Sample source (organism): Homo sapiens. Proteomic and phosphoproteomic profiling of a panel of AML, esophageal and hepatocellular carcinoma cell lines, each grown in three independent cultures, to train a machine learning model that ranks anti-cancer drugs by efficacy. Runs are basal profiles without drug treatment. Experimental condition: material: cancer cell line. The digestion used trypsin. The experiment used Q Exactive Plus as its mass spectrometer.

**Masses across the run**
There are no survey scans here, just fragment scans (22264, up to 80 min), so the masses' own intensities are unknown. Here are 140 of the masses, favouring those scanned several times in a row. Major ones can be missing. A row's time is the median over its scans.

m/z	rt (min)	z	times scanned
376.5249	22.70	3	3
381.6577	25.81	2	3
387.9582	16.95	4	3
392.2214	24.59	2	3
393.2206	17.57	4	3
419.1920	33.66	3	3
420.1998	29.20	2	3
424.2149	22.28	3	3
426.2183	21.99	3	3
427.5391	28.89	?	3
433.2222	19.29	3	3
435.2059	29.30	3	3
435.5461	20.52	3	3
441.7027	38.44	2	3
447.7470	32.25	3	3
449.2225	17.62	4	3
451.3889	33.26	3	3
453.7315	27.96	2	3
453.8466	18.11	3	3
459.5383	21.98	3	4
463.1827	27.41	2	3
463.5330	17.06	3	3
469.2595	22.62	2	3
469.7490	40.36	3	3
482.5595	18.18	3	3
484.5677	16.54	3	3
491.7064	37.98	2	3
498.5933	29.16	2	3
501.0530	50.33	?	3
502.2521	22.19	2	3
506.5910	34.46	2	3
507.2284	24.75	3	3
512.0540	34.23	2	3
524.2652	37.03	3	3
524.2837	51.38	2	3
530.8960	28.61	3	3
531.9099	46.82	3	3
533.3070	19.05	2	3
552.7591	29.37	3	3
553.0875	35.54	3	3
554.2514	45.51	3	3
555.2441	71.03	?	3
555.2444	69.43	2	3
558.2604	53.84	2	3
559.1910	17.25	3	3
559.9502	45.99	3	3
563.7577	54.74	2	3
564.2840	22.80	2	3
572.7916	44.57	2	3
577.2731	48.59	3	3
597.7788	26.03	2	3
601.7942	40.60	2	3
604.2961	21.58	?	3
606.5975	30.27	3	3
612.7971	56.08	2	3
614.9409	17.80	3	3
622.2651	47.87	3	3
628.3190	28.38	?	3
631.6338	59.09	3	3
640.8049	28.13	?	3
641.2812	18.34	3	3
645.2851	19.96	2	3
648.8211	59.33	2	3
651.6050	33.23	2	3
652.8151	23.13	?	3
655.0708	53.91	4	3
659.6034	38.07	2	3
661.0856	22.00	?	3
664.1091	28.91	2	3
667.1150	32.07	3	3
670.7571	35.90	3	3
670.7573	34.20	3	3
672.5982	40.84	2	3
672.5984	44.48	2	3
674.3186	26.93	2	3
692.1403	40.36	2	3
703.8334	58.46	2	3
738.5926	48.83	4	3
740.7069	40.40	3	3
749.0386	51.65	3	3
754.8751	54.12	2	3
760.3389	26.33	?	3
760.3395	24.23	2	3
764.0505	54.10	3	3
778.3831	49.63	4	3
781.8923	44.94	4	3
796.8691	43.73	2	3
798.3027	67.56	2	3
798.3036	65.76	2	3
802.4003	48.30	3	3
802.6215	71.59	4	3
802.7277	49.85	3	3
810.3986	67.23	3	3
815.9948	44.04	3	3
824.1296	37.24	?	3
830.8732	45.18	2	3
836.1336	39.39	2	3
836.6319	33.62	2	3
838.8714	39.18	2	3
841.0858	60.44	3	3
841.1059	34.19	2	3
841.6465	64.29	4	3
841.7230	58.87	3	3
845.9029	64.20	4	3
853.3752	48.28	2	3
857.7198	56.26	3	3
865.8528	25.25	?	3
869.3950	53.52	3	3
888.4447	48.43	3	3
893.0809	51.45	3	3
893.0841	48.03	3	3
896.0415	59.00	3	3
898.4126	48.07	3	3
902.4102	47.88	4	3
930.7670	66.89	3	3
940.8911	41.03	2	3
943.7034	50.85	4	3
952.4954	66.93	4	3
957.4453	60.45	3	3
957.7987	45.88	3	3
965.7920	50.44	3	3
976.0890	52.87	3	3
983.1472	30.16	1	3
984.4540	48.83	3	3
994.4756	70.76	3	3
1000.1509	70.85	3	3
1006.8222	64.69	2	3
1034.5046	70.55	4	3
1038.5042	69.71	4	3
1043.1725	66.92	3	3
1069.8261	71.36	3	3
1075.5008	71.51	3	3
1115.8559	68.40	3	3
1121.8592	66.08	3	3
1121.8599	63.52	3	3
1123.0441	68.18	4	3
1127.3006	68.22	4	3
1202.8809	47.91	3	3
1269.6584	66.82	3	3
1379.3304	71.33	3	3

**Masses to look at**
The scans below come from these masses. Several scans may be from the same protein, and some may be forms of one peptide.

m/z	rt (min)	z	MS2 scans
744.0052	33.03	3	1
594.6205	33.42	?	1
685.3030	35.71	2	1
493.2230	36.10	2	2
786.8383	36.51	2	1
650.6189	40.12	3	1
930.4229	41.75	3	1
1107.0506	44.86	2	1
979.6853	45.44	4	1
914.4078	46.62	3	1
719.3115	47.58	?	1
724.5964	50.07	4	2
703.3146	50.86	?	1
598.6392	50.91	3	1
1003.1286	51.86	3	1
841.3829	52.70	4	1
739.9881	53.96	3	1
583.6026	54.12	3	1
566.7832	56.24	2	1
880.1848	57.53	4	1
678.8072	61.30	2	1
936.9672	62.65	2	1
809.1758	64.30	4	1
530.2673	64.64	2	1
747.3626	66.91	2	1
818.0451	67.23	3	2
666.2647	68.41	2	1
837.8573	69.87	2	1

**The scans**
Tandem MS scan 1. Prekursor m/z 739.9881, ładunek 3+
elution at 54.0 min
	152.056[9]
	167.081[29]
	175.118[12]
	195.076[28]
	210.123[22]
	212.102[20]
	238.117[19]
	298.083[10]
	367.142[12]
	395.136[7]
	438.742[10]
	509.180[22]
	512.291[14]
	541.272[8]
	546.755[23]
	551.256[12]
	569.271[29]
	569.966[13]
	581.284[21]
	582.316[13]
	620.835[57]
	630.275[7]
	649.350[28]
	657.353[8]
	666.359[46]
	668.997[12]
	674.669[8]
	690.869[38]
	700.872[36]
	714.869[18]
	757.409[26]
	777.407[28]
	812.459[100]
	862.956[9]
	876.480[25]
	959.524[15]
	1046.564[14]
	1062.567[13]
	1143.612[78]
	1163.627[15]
Interpretation: no confident match

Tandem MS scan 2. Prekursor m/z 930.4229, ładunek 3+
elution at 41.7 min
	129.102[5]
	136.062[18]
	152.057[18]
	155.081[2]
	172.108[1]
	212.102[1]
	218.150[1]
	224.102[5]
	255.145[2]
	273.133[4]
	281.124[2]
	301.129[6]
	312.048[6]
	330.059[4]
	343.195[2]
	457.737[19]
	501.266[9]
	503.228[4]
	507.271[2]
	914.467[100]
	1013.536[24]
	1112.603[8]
Interpretation: KVDC(+57.02)PGPGSGAEGS(+79.97)GPGSVVPGSSGVGTPR (doubtful, 25%); or KVDC(+57.02)PGPGS(+79.97)GAEGSGPGSVVPGSSGVGTPR (doubtful, 20%); or KVDC(+57.02)PGPGSGAEGSGPGS(+79.97)VVPGSSGVGTPR (doubtful, 15%)
Too few site-determining ions to place the modification firmly.
Source protein: Transcription initiation factor TFIID subunit 4 (TAF4, O00268), if the peptide is right
What each peak is for the first candidate: int(PG) 155.081 | int(GPG) 212.102 | y2-NH3 255.145 | b3 343.195 | y10 2+ 457.737 | b4 503.228 | y11 2+ 507.271 | y10 914.467 | y11 1013.536 | y12 1112.603

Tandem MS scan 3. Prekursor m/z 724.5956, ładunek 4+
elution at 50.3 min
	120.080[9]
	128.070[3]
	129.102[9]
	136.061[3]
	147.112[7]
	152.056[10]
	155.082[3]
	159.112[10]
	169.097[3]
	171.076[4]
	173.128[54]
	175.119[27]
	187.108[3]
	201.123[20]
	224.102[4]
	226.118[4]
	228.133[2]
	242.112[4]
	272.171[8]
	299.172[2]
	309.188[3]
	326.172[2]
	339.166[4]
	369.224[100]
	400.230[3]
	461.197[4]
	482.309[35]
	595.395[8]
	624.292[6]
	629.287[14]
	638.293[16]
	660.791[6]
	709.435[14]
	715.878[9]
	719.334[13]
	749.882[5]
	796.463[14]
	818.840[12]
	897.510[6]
Interpretation: TVSS(+79.97)PPTS(+79.97)PRPGSAATVSASTSNIIPPR (doubtful, 20%); or TVSS(+79.97)PPTSPRPGSAATVS(+79.97)ASTSNIIPPR (doubtful, 10%); or TVSS(+79.97)PPTSPRPGS(+79.97)AATVSASTSNIIPPR (doubtful, 5%); or TVS(+79.97)SPPTS(+79.97)PRPGSAATVSASTSNIIPPR (doubtful, 5%)
Too few site-determining ions to place the modification firmly.
Source protein: Signal recognition particle subunit SRP72 (SRP72, O76094), if the peptide is right
What each peak is for the first candidate: int(PG) 155.082 | int(VS-CO) 159.112 | int(VS-H2O) 169.097 | a2 173.128 | y1 175.119 | int(VS) 187.108 | b2 201.123 | int(PGS-H2O) 224.102 | int(NI) 228.133 | int(PGS) 242.112 | y2 272.171 | y3 369.224 | y4 482.309 | y5 595.395 | y6 709.435 | y7 796.463 | b16-H2O 2+ 818.840 | y8 897.510

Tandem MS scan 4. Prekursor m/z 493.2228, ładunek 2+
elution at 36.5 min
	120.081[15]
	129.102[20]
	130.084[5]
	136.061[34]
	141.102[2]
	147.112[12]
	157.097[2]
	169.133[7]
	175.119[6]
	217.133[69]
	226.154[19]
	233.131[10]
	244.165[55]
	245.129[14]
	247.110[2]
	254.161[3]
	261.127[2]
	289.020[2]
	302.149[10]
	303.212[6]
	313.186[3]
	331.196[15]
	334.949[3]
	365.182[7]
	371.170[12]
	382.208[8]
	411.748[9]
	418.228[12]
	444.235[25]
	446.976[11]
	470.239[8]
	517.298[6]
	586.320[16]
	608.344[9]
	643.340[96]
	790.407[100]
Interpretation: PFGS(+79.97)VSSPK (confident, 99%)
Source protein: PDZ and LIM domain protein 5 (PDLIM5, Q96HC4)
What each peak is: imm F 120.081 | y1-H2O 129.102 | y1-NH3 130.084 | y1 147.112 | a2 217.133 | y2-H2O 226.154 | y2 244.165 | b2 245.129 | b3 302.149 | y3-H2O 313.186 | y3 331.196 | b4-H3PO4 371.170 | y4 418.228 | prec-H3PO4 2+ 444.235 | b5-H3PO4 470.239 | y5 517.298 | y6-H3PO4 586.320 | y7-H3PO4 643.340 | y8-H3PO4 790.407

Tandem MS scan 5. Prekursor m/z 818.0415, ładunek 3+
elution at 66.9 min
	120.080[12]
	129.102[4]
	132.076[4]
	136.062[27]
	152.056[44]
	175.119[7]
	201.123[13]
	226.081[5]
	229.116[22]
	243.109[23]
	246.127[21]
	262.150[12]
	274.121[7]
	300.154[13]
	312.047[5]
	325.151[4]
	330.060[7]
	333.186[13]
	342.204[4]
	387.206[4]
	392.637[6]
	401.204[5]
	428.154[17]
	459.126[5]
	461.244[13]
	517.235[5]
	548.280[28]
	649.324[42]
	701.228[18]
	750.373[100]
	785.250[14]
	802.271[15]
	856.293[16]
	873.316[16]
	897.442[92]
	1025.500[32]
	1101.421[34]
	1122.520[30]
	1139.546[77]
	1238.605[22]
Interpretation: NTY(+79.97)NQTALDIVNQFTTSQASR (confident, 98%)
Source protein: Caskin-2 (CASKIN2, Q8WXE0)
What each peak is: imm F 120.080 | y1 175.119 | int(LD-CO) 201.123 | int(LD) 229.116 | int(NQ) 243.109 | y2 262.150 | int(ALD) 300.154 | y3 333.186 | int(LDI) 342.204 | int(TALD) 401.204 | b3 459.126 | y4 461.244 | y5 548.280 | y6 649.324 | b5 701.228 | y7 750.373 | b6-NH3 785.250 | b6 802.271 | b7-NH3 856.293 | b7 873.316 | y8 897.442 | y9 1025.500 | b9 1101.421 | y10-NH3 1122.520 | y10 1139.546 | y11 1238.605

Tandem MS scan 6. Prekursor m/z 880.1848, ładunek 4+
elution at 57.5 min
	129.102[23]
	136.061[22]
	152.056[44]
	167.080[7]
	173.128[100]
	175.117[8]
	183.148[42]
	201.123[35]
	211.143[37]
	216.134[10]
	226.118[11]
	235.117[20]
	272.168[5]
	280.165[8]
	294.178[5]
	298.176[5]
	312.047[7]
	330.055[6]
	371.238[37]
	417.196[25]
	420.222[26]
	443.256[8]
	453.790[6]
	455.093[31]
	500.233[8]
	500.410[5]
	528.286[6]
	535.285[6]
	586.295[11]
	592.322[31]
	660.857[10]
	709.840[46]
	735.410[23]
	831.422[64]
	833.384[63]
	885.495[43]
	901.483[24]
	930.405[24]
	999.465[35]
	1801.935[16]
Interpretation: TVPLFPHPPVPSLSTSESKPPPQPS(+79.97)PPTS(+79.97)PVR (leaning, 80%); or TVPLFPHPPVPSLSTSESKPPPQPS(+79.97)PPT(+79.97)SPVR (doubtful, 10%)
Too few site-determining ions to place the modification firmly.
Source protein: Pleckstrin homology domain-containing family A member 7 (PLEKHA7, Q6IQ23)
What each peak is for the first candidate: a2 173.128 | y1 175.117 | int(PL-CO) 183.148 | b2 201.123 | int(PL) 211.143 | int(SK) 216.134 | int(PQ) 226.118 | int(PH) 235.117 | b3-H2O 280.165 | int(PPV) 294.178 | b3 298.176 | y3 371.238 | y7 2+ 417.196 | int(PPPQ) 420.222 | y9-H3PO4 2+ 500.233 | int(PLFPH) 592.322 | y13-H3PO4 2+ 709.840 | b14 2+ 735.410 | y7 833.384 | y9-H3PO4 999.465

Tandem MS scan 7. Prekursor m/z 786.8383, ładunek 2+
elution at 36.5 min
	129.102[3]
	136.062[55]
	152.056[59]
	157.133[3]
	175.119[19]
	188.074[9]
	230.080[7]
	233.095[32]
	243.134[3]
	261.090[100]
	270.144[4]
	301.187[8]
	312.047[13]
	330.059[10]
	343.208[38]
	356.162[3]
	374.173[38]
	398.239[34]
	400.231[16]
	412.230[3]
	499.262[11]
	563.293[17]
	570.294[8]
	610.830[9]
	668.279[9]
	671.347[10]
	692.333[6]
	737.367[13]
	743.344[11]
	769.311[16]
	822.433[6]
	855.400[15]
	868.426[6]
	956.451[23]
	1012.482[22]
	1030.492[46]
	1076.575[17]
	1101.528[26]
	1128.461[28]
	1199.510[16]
Interpretation: MELAGSNTTASS(+79.97)PAR (fairly confident, 95%)
Source protein: Bromodomain adjacent to zinc finger domain protein 2A (BAZ2A, Q9UIF9)
What each peak is: y1 175.119 | a2 233.095 | int(EL) 243.134 | b2 261.090 | y3 343.208 | b3-H2O 356.162 | b3 374.173 | y4-H3PO4 412.230 | y5-H3PO4 499.262 | y6-H3PO4 570.294 | y6 668.279 | y7-H3PO4 671.347 | y7 769.311 | y11-H3PO4 1030.492 | y12-H3PO4 1101.528 | y11 1128.461 | y12 1199.510

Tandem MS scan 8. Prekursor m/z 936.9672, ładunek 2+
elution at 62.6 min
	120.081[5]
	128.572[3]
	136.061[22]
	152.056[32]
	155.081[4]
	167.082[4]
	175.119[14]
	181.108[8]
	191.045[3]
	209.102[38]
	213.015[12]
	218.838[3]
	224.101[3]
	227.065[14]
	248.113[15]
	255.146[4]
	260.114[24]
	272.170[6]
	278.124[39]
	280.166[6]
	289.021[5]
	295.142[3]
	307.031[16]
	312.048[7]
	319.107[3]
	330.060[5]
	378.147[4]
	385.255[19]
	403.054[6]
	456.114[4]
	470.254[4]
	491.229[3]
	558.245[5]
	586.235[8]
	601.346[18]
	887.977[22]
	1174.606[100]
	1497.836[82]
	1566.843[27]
Interpretation: HAS(+79.97)PILPITEFSDIPR (fairly confident, 90%)
Source protein: Lamina-associated polypeptide 2, isoforms beta/gamma (TMPO, P42167)
What each peak is: imm F 120.081 | y1 175.119 | a2 181.108 | b2 209.102 | y2-NH3 255.146 | y2 272.170 | b3-H3PO4 278.124 | y3 385.255 | a5 558.245 | b5 586.235 | b6-H3PO4 601.346 | prec-H3PO4 2+ 887.977 | y10 1174.606 | y13 1497.836 | y14-H3PO4 1566.843

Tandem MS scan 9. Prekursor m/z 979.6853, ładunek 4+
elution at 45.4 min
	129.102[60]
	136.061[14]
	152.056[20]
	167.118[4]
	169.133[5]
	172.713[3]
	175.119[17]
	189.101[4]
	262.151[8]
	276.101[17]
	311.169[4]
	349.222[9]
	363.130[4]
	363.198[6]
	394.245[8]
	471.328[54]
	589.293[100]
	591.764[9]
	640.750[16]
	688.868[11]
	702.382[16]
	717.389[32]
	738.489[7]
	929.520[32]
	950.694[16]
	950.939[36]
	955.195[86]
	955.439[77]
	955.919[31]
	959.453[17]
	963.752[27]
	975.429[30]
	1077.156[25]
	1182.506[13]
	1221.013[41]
Interpretation: KMELSLNIPVNHGPQEESC(+57.02)GSSQLHENSGS(+79.97)PETSR (leaning, 75%); or KMELSLNIPVNHGPQEESC(+57.02)GSSQLHENS(+79.97)GSPETSR (doubtful, 15%)
Too few site-determining ions to place the modification firmly.
Source protein: Receptor-interacting serine/threonine-protein kinase 2 (RIPK2, O43353)
What each peak is for the first candidate: y1 175.119 | y2 262.151 | int(PVN) 311.169 | y3 363.198 | b5 589.293 | y11-H3PO4 2+ 591.764 | y11 2+ 640.750 | b12 2+ 688.868 | b6 702.382 | b13 2+ 717.389 | b8 929.520 | prec-H3PO4 4+ 955.195 | prec-H3PO4 4+ iso1 955.439 | prec-NH3 4+ 975.429 | y11-H3PO4 1182.506

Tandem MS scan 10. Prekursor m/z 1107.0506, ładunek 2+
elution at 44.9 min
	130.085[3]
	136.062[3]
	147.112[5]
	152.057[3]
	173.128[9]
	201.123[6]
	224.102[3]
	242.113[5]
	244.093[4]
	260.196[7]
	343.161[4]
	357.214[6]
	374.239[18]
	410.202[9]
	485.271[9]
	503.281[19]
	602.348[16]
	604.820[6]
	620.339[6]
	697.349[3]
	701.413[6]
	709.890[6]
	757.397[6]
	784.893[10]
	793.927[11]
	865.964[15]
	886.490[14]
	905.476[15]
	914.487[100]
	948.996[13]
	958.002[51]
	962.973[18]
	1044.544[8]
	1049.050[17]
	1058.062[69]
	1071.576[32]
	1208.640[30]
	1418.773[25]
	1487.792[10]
Interpretation: TVSPGSVS(+79.97)PIHGQGQVVENLK (fairly confident, 95%)
Source protein: Intersectin-2 (ITSN2, Q9NZM3)
What each peak is: y1-NH3 130.085 | y1 147.112 | a2 173.128 | b2 201.123 | int(SPG-H2O) 224.102 | int(SPG) 242.113 | int(EN) 244.093 | y2 260.196 | int(VEN) 343.161 | y3-NH3 357.214 | y3 374.239 | y4-H2O 485.271 | y4 503.281 | y5 602.348 | y11 2+ 604.820 | b8-H3PO4 697.349 | y6 701.413 | y13 2+ 709.890 | b16-H3PO4 2+ 757.397 | y15-H3PO4 2+ 793.927 | y17-H3PO4 2+ 865.964 | y8 886.490 | y18-H3PO4 2+ 914.487 | y19-H3PO4 2+ 958.002 | b11-H3PO4 1044.544 | prec-H3PO4 2+ 1058.062 | y10 1071.576 | y11 1208.640 | y13 1418.773 | y14-H3PO4 1487.792

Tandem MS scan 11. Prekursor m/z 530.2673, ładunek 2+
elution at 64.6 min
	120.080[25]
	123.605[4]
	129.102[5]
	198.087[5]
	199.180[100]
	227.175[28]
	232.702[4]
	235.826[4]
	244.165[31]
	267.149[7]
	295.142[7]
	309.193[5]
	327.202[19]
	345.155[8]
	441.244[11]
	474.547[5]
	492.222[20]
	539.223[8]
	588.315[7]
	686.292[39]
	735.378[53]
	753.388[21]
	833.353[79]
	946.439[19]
Interpretation: ILFFNT(+79.97)PK (confident, 99%)
Source protein: 26S proteasome non-ATPase regulatory subunit 8 (PSMD8, P48556)
What each peak is: imm F 120.080 | y1-H2O 129.102 | a2 199.180 | b2 227.175 | y2 244.165 | int(FF-CO) 267.149 | int(FF) 295.142 | y3-H3PO4 327.202 | y4-H3PO4 441.244 | y4 539.223 | y5-H3PO4 588.315 | y5 686.292 | y6-H3PO4 735.378 | y6 833.353 | y7 946.439

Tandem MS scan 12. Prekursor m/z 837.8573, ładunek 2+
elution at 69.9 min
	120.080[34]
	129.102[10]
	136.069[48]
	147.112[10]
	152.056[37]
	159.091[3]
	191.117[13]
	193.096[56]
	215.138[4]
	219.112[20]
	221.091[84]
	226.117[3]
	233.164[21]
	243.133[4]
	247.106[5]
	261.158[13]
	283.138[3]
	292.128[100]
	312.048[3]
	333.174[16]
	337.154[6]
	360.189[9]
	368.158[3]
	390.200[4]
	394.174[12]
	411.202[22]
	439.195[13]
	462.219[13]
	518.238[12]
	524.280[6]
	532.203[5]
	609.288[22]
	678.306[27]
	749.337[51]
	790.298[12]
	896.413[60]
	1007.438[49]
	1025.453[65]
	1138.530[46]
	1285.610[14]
Interpretation: GYAFIEFAS(+79.97)FEDAK (confident, 99%)
Source protein: Nucleolin (NCL, P19338)
What each peak is: imm F 120.080 | y1-H2O 129.102 | y1 147.112 | int(AF-CO) 191.117 | a2 193.096 | int(IE-CO) 215.138 | int(AF) 219.112 | b2 221.091 | int(FI-CO) 233.164 | int(IE) 243.133 | int(FI) 261.158 | b3 292.128 | y3 333.174 | int(FIE) 390.200 | a4 411.202 | b4 439.195 | y4 462.219 | y5 609.288 | y6-H3PO4 678.306 | y7-H3PO4 749.337 | y8-H3PO4 896.413 | y9-H3PO4 1025.453 | y10-H3PO4 1138.530 | y11-H3PO4 1285.610

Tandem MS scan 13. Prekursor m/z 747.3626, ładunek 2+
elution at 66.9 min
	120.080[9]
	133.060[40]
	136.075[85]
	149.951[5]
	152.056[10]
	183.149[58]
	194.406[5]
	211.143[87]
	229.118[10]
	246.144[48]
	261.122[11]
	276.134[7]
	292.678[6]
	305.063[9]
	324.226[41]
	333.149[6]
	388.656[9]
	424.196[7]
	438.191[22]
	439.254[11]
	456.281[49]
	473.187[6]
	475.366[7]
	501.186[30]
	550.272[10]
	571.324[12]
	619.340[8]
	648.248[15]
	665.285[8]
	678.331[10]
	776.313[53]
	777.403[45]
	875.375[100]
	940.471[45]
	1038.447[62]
Interpretation: HS(+79.97)PVFQVYPLLN (confident, 99%)
Source protein: Erythroid transcription factor (GATA1, P15976)
What each peak is: imm F 120.080 | y1 133.060 | imm Y 136.075 | int(PL-CO) 183.149 | int(PL) 211.143 | y2-NH3 229.118 | y2 246.144 | int(YP) 261.122 | int(FQ) 276.134 | b2 305.063 | int(PLL) 324.226 | b6 2+ 388.656 | b7 2+ 438.191 | y4-NH3 439.254 | y4 456.281 | a4 473.187 | b4 501.186 | b5-H3PO4 550.272 | int(PVFQV) 571.324 | y5 619.340 | b5 648.248 | b6-H3PO4 678.331 | b6 776.313 | b7-H3PO4 777.403 | b7 875.375 | b8-H3PO4 940.471 | b8 1038.447

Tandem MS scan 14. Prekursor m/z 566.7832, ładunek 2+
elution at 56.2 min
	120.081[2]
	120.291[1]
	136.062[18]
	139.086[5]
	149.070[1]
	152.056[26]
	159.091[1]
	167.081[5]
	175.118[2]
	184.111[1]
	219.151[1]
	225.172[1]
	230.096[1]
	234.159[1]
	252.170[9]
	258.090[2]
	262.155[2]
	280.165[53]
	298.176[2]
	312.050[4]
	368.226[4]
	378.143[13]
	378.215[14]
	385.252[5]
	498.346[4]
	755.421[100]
Interpretation: S(+79.97)PIPC(+57.02)LPLR (confident, 99%)
Source protein: Lethal(3)malignant brain tumor-like protein 3 (L3MBTL3, Q96JM7)
What each peak is: b2-H3PO4 167.081 | y1 175.118 | int(PC(+57.02)-CO) 230.096 | int(PC(+57.02)) 258.090 | b3-H3PO4 280.165 | y3-NH3 368.226 | b3 378.143 | y6 2+ 378.215 | y3 385.252 | y4 498.346 | y6 755.421

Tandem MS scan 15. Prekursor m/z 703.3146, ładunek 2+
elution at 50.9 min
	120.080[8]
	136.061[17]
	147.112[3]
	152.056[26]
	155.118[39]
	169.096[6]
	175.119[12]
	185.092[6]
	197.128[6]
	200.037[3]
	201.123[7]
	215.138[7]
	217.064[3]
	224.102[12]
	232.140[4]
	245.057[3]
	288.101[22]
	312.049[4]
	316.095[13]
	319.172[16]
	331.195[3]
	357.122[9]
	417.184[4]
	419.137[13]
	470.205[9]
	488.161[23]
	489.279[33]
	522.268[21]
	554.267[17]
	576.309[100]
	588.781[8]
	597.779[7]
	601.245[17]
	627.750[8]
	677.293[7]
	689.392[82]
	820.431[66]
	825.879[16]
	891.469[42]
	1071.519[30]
Interpretation: LSS(+79.97)M(+15.99)AMISGLSGR (confident, 98%)
Source protein: Myosin light chain kinase, smooth muscle (MYLK, Q15746)
What each peak is: y1 175.119 | b2 201.123 | y2 232.140 | y3 319.172 | b4-H3PO4 417.184 | y5 489.279 | y11-H3PO4 2+ 554.267 | y6 576.309 | y12-H3PO4 2+ 597.779 | y7 689.392 | y8 820.431 | y9 891.469

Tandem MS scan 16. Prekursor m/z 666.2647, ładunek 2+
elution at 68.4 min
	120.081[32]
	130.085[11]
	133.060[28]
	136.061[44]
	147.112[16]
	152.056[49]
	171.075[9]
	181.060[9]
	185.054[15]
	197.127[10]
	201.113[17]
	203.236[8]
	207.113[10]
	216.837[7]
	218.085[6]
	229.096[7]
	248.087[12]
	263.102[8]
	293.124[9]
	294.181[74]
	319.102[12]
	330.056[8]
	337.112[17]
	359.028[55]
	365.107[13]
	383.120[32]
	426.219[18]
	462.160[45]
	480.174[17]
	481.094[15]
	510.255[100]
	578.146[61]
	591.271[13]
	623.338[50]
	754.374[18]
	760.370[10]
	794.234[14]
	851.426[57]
Interpretation: (-17.03)-QS(+79.97)SDPMLSEFK (tentative, 50%); or (-17.03)-QSS(+79.97)DPMLSEFK (tentative, 50%)
Too few site-determining ions to place the modification firmly.
Source protein: Rho guanine nucleotide exchange factor 1 (ARHGEF1, Q92888)
What each peak is for the first candidate: imm F 120.081 | y1-NH3 130.085 | y1 147.112 | b2-H3PO4 181.060 | y2 294.181 | b4-H3PO4 383.120 | y7 2+ 426.219 | b5-H3PO4 480.174 | b4 481.094 | y4 510.255 | b5 578.146 | y5 623.338 | y6 754.374 | y7 851.426

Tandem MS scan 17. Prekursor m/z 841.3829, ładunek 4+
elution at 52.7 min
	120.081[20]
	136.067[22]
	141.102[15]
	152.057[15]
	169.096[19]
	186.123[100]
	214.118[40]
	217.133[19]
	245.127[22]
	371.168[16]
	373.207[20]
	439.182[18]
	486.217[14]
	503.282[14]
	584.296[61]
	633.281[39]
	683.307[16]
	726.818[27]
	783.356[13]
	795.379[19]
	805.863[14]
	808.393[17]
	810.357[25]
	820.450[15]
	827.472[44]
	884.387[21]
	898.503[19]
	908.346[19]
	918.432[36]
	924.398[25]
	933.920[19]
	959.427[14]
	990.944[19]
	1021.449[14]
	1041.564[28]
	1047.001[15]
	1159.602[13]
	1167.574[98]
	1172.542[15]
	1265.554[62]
Interpretation: NVDSLSAPHNHPPEDPFGSVPFISHSGS(+79.97)PEK (tentative, 45%); or NVDSLSAPHNHPPEDPFGSVPFISHS(+79.97)GSPEK (doubtful, 10%); or NVDSLSAPHNHPPEDPFGSVPFIS(+79.97)HSGSPEK (doubtful, 5%)
Too few site-determining ions to place the modification firmly.
Source protein: BMP-2-inducible protein kinase (BMP2K, Q9NSY1), if the peptide is right
What each peak is for the first candidate: imm F 120.081 | int(AP-CO) 141.102 | int(AP) 169.096 | a2 186.123 | b2 214.118 | int(PF-CO) 217.133 | int(PF) 245.127 | y3 373.207 | int(PPED) 439.182 | int(PHNH) 486.217 | y11-H3PO4 2+ 584.296 | y11 2+ 633.281 | int(PPEDPF) 683.307 | b15 2+ 805.863 | y8 908.346 | b19-H2O 2+ 990.944 | y20-H3PO4 2+ 1047.001 | y11-H3PO4 1167.574 | b11 1172.542 | y11 1265.554

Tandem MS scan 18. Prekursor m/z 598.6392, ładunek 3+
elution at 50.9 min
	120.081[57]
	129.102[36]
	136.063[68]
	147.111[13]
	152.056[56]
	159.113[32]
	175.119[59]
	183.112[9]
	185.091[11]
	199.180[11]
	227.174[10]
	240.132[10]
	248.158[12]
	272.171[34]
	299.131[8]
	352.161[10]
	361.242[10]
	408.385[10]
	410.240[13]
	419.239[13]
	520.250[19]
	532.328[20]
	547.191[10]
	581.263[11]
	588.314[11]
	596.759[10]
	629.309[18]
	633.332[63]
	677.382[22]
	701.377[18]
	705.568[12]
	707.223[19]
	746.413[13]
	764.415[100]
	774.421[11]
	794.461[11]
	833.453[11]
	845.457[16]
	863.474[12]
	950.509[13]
Interpretation: (-17.03)-QKNS(+79.97)PLLSVSSQTITK (confident, 99%)
Source protein: RING finger protein 214 (RNF214, Q8ND24)
What each peak is: y1-H2O 129.102 | y1 147.111 | b2 240.132 | y2 248.158 | y3 361.242 | b5-H3PO4 520.250 | b6-H3PO4 633.332 | y6 677.382 | b7-H3PO4 746.413 | y7 764.415 | b8-H3PO4 833.453 | y8-H2O 845.457 | y8 863.474 | y9 950.509

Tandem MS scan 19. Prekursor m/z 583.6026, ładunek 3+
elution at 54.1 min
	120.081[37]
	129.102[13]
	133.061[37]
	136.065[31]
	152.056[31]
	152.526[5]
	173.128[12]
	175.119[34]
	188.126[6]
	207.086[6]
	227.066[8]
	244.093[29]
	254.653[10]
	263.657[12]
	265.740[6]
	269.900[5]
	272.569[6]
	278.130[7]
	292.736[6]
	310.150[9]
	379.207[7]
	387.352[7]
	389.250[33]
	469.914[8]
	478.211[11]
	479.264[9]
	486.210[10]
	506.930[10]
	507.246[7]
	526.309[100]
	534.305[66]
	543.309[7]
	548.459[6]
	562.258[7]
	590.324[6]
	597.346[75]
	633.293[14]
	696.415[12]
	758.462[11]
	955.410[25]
Interpretation: DQMS(+79.97)HLFNVAHTLR (confident, 99%)
Source protein: Multifunctional protein CAD (CAD, P27708)
What each peak is: imm F 120.081 | y1 175.119 | b2-NH3 227.066 | b2 244.093 | y4-H2O 2+ 254.653 | y4 2+ 263.657 | int(AHT) 310.150 | y3 389.250 | b8-H3PO4 2+ 478.211 | y8 2+ 479.264 | y4 526.309 | y5 597.346 | y6 696.415 | b8-H3PO4 955.410

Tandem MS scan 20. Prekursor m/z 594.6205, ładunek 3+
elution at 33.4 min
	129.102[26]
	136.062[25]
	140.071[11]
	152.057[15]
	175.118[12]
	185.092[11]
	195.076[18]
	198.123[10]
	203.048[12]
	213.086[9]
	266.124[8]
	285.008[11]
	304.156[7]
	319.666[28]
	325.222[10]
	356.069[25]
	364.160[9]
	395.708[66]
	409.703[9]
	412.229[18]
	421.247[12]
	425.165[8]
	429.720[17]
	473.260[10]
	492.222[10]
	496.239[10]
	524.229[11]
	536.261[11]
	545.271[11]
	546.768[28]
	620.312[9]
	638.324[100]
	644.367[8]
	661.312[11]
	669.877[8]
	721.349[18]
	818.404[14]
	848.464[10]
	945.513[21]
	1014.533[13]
Interpretation: ETDPVKS(+79.97)PPLPEHQK (fairly confident, 90%)
Source protein: Chromosome alignment-maintaining phosphoprotein 1 (CHAMP1, Q96JM3)
What each peak is: y1-H2O 129.102 | b2-H2O 213.086 | y5 2+ 319.666 | int(PVK) 325.222 | int(PEH) 364.160 | y3 412.229 | b4-H2O 425.165 | y8 2+ 473.260 | int(PVKS(+79.97)) 492.222 | b5-H2O 524.229 | y5-H2O 620.312 | y5 638.324 | y12-H3PO4 2+ 669.877 | y7 848.464 | y8 945.513 | y9-H3PO4 1014.533

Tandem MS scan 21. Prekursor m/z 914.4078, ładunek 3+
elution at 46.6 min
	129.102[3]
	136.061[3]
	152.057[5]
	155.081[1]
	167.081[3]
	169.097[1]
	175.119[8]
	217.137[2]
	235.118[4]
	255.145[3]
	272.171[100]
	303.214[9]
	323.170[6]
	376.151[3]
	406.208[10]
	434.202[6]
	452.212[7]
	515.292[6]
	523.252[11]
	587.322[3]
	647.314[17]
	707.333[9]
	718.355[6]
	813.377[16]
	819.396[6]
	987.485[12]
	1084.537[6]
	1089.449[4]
Interpretation: PGPAEAPSPTASPSGDAS(+79.97)PPATAPYDPR (tentative, 45%); or PGPAEAPSPTAS(+79.97)PSGDASPPATAPYDPR (doubtful, 35%); or PGPAEAPSPTASPS(+79.97)GDASPPATAPYDPR (doubtful, 5%)
Too few site-determining ions to place the modification firmly.
Source protein: Zinc finger CCCH domain-containing protein 4 (ZC3H4, Q9UPT8)
What each peak is for the first candidate: b2 155.081 | int(PA) 169.097 | y1 175.119 | y2-NH3 255.145 | y2 272.171 | b4 323.170 | int(PYD) 376.151 | b5-H2O 434.202 | b5 452.212 | b6 523.252 | y5 647.314 | b8 707.333 | y6 718.355 | y7 819.396 | y9 987.485 | y10 1084.537

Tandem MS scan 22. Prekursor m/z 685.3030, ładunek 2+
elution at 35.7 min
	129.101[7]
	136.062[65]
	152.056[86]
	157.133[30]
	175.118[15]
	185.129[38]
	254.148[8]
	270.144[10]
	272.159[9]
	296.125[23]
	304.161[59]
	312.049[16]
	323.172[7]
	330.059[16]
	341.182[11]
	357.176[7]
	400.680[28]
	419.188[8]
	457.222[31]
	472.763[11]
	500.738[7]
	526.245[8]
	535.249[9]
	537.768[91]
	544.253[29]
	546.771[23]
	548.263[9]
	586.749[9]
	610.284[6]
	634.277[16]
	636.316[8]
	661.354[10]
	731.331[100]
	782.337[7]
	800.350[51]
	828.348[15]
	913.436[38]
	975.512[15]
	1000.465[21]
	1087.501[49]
Interpretation: LASSLS(+79.97)PSQDER (confident, 99%)
Source protein: Nucleolar protein 4-like (NOL4L, Q96MY1)
What each peak is: a2 157.133 | y1 175.118 | b2 185.129 | b3-H2O 254.148 | b3 272.159 | y2 304.161 | b4-H2O 341.182 | y7-H3PO4 2+ 400.680 | y3 419.188 | y8-H3PO4 2+ 457.222 | y9-H3PO4 2+ 500.738 | y10-H3PO4 2+ 544.253 | y5 634.277 | prec-H3PO4 2+ 636.316 | y6 731.331 | y7-H3PO4 800.350 | y8-H3PO4 913.436 | y9-H3PO4 1000.465 | y10-H3PO4 1087.501

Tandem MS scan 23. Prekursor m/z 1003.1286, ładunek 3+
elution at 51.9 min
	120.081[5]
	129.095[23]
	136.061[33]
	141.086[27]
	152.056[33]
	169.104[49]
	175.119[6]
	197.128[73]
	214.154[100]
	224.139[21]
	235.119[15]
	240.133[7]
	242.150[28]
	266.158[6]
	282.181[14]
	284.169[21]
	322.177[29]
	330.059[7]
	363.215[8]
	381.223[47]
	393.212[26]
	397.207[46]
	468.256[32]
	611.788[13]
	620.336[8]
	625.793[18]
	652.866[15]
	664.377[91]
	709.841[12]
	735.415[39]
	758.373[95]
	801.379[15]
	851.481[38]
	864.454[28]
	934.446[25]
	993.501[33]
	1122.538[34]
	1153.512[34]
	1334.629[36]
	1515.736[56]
Interpretation: QLPALDGSLM(+15.99)GPES(+79.97)PPAQEEEAPVSPHK (fairly confident, 85%)
Source protein: Protein KRI1 homolog (KRI1, Q8N9T8)
What each peak is: int(PV) 197.128 | a2 214.154 | b2-H2O 224.139 | int(PH) 235.119 | b2 242.150 | int(LPA) 282.181 | y2 284.169 | b3-NH3 322.177 | y3-H2O 363.215 | y3 381.223 | b4-NH3 393.212 | int(PALD) 397.207 | y4 468.256 | b6-H2O 620.336 | y11 2+ 625.793 | y6 664.377 | y13 2+ 709.841 | y7 735.415 | y14 2+ 758.373 | y8 864.454 | y18-H3PO4 2+ 934.446 | y9 993.501 | y10 1122.538 | y26-H3PO4 2+ 1334.629 | y14 1515.736

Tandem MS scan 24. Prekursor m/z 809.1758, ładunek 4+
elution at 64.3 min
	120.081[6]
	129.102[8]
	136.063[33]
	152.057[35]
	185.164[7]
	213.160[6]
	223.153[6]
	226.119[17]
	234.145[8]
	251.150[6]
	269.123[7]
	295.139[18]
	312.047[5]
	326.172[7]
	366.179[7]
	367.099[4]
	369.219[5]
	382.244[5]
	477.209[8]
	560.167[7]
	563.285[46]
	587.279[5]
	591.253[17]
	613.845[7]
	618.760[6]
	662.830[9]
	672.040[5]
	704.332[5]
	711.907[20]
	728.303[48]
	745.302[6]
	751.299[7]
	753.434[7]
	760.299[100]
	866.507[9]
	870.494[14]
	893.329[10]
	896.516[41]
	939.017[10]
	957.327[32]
Interpretation: QAS(+79.97)PQNLGTPGLLHPQTSPLLHSLVGQHIL (tentative, 55%); or QASPQNLGT(+79.97)PGLLHPQTSPLLHSLVGQHIL (doubtful, 5%)
Too few site-determining ions to place the modification firmly.
Source protein: Multifunctional protein CAD (CAD, P27708), if the peptide is right
What each peak is for the first candidate: b3-H3PO4 269.123 | b4-H3PO4 366.179 | b3 367.099 | y3 382.244 | y8 866.507 | y16 2+ 870.494 | y17 2+ 939.017

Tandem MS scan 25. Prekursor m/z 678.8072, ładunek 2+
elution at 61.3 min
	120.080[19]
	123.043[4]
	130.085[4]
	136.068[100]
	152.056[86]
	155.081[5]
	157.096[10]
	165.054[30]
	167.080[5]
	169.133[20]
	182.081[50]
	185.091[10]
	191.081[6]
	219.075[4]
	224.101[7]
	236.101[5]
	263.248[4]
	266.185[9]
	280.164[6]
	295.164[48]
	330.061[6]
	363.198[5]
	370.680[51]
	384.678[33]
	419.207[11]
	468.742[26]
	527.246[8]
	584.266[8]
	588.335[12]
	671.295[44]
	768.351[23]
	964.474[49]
Interpretation: SPSSSVGS(+79.97)PPVLY (doubtful, 35%); or S(+79.97)PSSSVGSPPVLY (doubtful, 30%); or SPSSS(+79.97)VGSPPVLY (doubtful, 10%); or SPSS(+79.97)SVGSPPVLY (doubtful, 5%)
Too few site-determining ions to place the modification firmly.
Source protein: RNA polymerase I-specific transcription initiation factor RRN3 (RRN3, Q9NYV6)
What each peak is for the first candidate: a2 157.096 | b2-H2O 167.080 | y1 182.081 | b2 185.091 | y2 295.164 | b6-H2O 527.246 | b7-H2O 584.266 | y5 588.335 | b8-H3PO4 671.295 | b9-H3PO4 768.351 | b11-H3PO4 964.474

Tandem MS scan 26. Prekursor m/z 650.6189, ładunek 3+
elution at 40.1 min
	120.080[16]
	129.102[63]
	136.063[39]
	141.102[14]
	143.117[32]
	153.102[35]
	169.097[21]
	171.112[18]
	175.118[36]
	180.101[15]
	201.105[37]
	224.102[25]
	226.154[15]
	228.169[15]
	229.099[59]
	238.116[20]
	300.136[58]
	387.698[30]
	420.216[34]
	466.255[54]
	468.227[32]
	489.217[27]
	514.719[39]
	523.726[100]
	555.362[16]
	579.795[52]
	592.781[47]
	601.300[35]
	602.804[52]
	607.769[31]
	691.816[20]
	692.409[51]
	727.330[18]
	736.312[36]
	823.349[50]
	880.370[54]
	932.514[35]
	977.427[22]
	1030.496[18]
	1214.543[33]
Interpretation: AVPMAPAPAS(+79.97)PGSSNDSSAR (confident, 99%)
Source protein: Microtubule-associated protein 1S (MAP1S, Q66K74)
What each peak is: a2 143.117 | b2-H2O 153.102 | b2 171.112 | y1 175.118 | int(PMA) 300.136 | y4 420.216 | int(PMAPA) 468.227 | y10 2+ 489.217 | y11-H3PO4 2+ 523.726 | y13-H3PO4 2+ 607.769 | y15-H3PO4 2+ 691.816 | y16-H3PO4 2+ 727.330 | y7 736.312 | y8 823.349 | y9 880.370 | y10 977.427

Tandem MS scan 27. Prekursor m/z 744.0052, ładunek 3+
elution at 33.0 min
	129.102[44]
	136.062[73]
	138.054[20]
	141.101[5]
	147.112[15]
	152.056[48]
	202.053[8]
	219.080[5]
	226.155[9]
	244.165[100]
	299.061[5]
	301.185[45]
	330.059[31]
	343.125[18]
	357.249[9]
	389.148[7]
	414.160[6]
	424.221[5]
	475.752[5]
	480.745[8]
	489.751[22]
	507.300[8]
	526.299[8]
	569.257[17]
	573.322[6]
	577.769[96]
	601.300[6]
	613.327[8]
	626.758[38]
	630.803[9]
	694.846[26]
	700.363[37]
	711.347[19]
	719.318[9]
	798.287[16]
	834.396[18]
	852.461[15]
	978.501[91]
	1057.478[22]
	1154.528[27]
Interpretation: IKQHLENDPGS(+79.97)NEDTDIPK (fairly confident, 85%)
Source protein: Thioredoxin-like protein 1 (TXNL1, O43396)
What each peak is: y1-H2O 129.102 | y1 147.112 | y2-H2O 226.155 | y2 244.165 | y3 357.249 | b8-H2O 2+ 480.745 | b8 2+ 489.751 | b4 507.300 | y5 573.322 | y11-H3PO4 2+ 577.769 | b11-H3PO4 2+ 601.300 | y11 2+ 626.758 | prec-H3PO4 3+ 711.347 | b8 978.501 | y10-H3PO4 1057.478 | y11-H3PO4 1154.528

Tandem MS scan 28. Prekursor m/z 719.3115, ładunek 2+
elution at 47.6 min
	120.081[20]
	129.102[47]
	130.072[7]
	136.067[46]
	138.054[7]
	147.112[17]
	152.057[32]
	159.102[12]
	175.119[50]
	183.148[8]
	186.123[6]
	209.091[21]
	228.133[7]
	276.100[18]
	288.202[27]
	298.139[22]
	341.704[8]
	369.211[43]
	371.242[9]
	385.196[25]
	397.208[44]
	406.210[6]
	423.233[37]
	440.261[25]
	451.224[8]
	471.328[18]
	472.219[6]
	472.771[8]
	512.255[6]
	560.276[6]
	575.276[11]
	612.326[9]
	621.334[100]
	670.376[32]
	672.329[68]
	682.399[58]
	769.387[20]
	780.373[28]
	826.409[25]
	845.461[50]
Interpretation: (-17.03)-QSVVYGGKS(+79.97)T(+79.97)IR (leaning, 80%); or (-17.03)-QSVVY(+79.97)GGKST(+79.97)IR (doubtful, 10%); or (-17.03)-QSVVY(+79.97)GGKS(+79.97)TIR (doubtful, 5%)
Too few site-determining ions to place the modification firmly.
Source protein: U4/U6 small nuclear ribonucleoprotein Prp31 (PRPF31, Q8WWY3)
What each peak is for the first candidate: y1 175.119 | y2 288.202 | b3 298.139 | a4 369.211 | y3-H3PO4 371.242 | b4 397.208 | y8-H3PO4 2+ 472.219 | b5 560.276 | y7-H3PO4 780.373

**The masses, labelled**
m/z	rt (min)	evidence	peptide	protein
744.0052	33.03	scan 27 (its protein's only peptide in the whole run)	IKQHLENDPGS(+79.97)NEDTDIPK	TXNL1 (rests on one peptide)
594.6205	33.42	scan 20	ETDPVKS(+79.97)PPLPEHQK	CHAMP1
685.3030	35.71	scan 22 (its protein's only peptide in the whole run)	LASSLS(+79.97)PSQDER	NOL4L (rests on one peptide)
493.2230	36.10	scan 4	PFGS(+79.97)VSSPK	PDLIM5
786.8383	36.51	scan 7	MELAGSNTTASS(+79.97)PAR	BAZ2A
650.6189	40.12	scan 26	AVPMAPAPAS(+79.97)PGSSNDSSAR	MAP1S
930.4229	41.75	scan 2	KVDC(+57.02)PGPGSGAEGS(+79.97)GPGSVVPGSSGVGTPR (only a guess)	TAF4, if the peptide is right
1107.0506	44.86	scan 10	TVSPGSVS(+79.97)PIHGQGQVVENLK	ITSN2
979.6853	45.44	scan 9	KMELSLNIPVNHGPQEESC(+57.02)GSSQLHENSGS(+79.97)PETSR (site uncertain)	RIPK2
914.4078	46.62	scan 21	PGPAEAPSPTASPSGDAS(+79.97)PPATAPYDPR (site uncertain)	ZC3H4
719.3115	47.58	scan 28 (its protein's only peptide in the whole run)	(-17.03)-QSVVYGGKS(+79.97)T(+79.97)IR (site uncertain)	PRPF31 (rests on one peptide)
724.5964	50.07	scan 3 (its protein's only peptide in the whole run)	TVSS(+79.97)PPTS(+79.97)PRPGSAATVSASTSNIIPPR (only a guess)	SRP72, if the peptide is right (rests on one peptide)
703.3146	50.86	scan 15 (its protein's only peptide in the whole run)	LSS(+79.97)M(+15.99)AMISGLSGR	MYLK (rests on one peptide)
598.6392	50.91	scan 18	(-17.03)-QKNS(+79.97)PLLSVSSQTITK	RNF214
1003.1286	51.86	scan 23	QLPALDGSLM(+15.99)GPES(+79.97)PPAQEEEAPVSPHK	KRI1
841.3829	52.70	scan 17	NVDSLSAPHNHPPEDPFGSVPFISHSGS(+79.97)PEK (only a guess)	BMP2K, if the peptide is right
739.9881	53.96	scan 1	unknown	-
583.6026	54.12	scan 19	DQMS(+79.97)HLFNVAHTLR	CAD
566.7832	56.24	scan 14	S(+79.97)PIPC(+57.02)LPLR	L3MBTL3
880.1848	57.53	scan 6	TVPLFPHPPVPSLSTSESKPPPQPS(+79.97)PPTS(+79.97)PVR (site uncertain)	PLEKHA7
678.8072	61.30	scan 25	SPSSSVGS(+79.97)PPVLY (site uncertain)	RRN3
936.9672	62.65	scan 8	HAS(+79.97)PILPITEFSDIPR	TMPO
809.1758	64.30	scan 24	QAS(+79.97)PQNLGTPGLLHPQTSPLLHSLVGQHIL (uncertain)	CAD, if the peptide is right
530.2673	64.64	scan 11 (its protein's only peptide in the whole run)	ILFFNT(+79.97)PK	PSMD8 (rests on one peptide)
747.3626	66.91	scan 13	HS(+79.97)PVFQVYPLLN	GATA1
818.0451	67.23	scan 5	NTY(+79.97)NQTALDIVNQFTTSQASR	CASKIN2
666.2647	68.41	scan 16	(-17.03)-QS(+79.97)SDPMLSEFK (site uncertain)	ARHGEF1
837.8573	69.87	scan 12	GYAFIEFAS(+79.97)FEDAK	NCL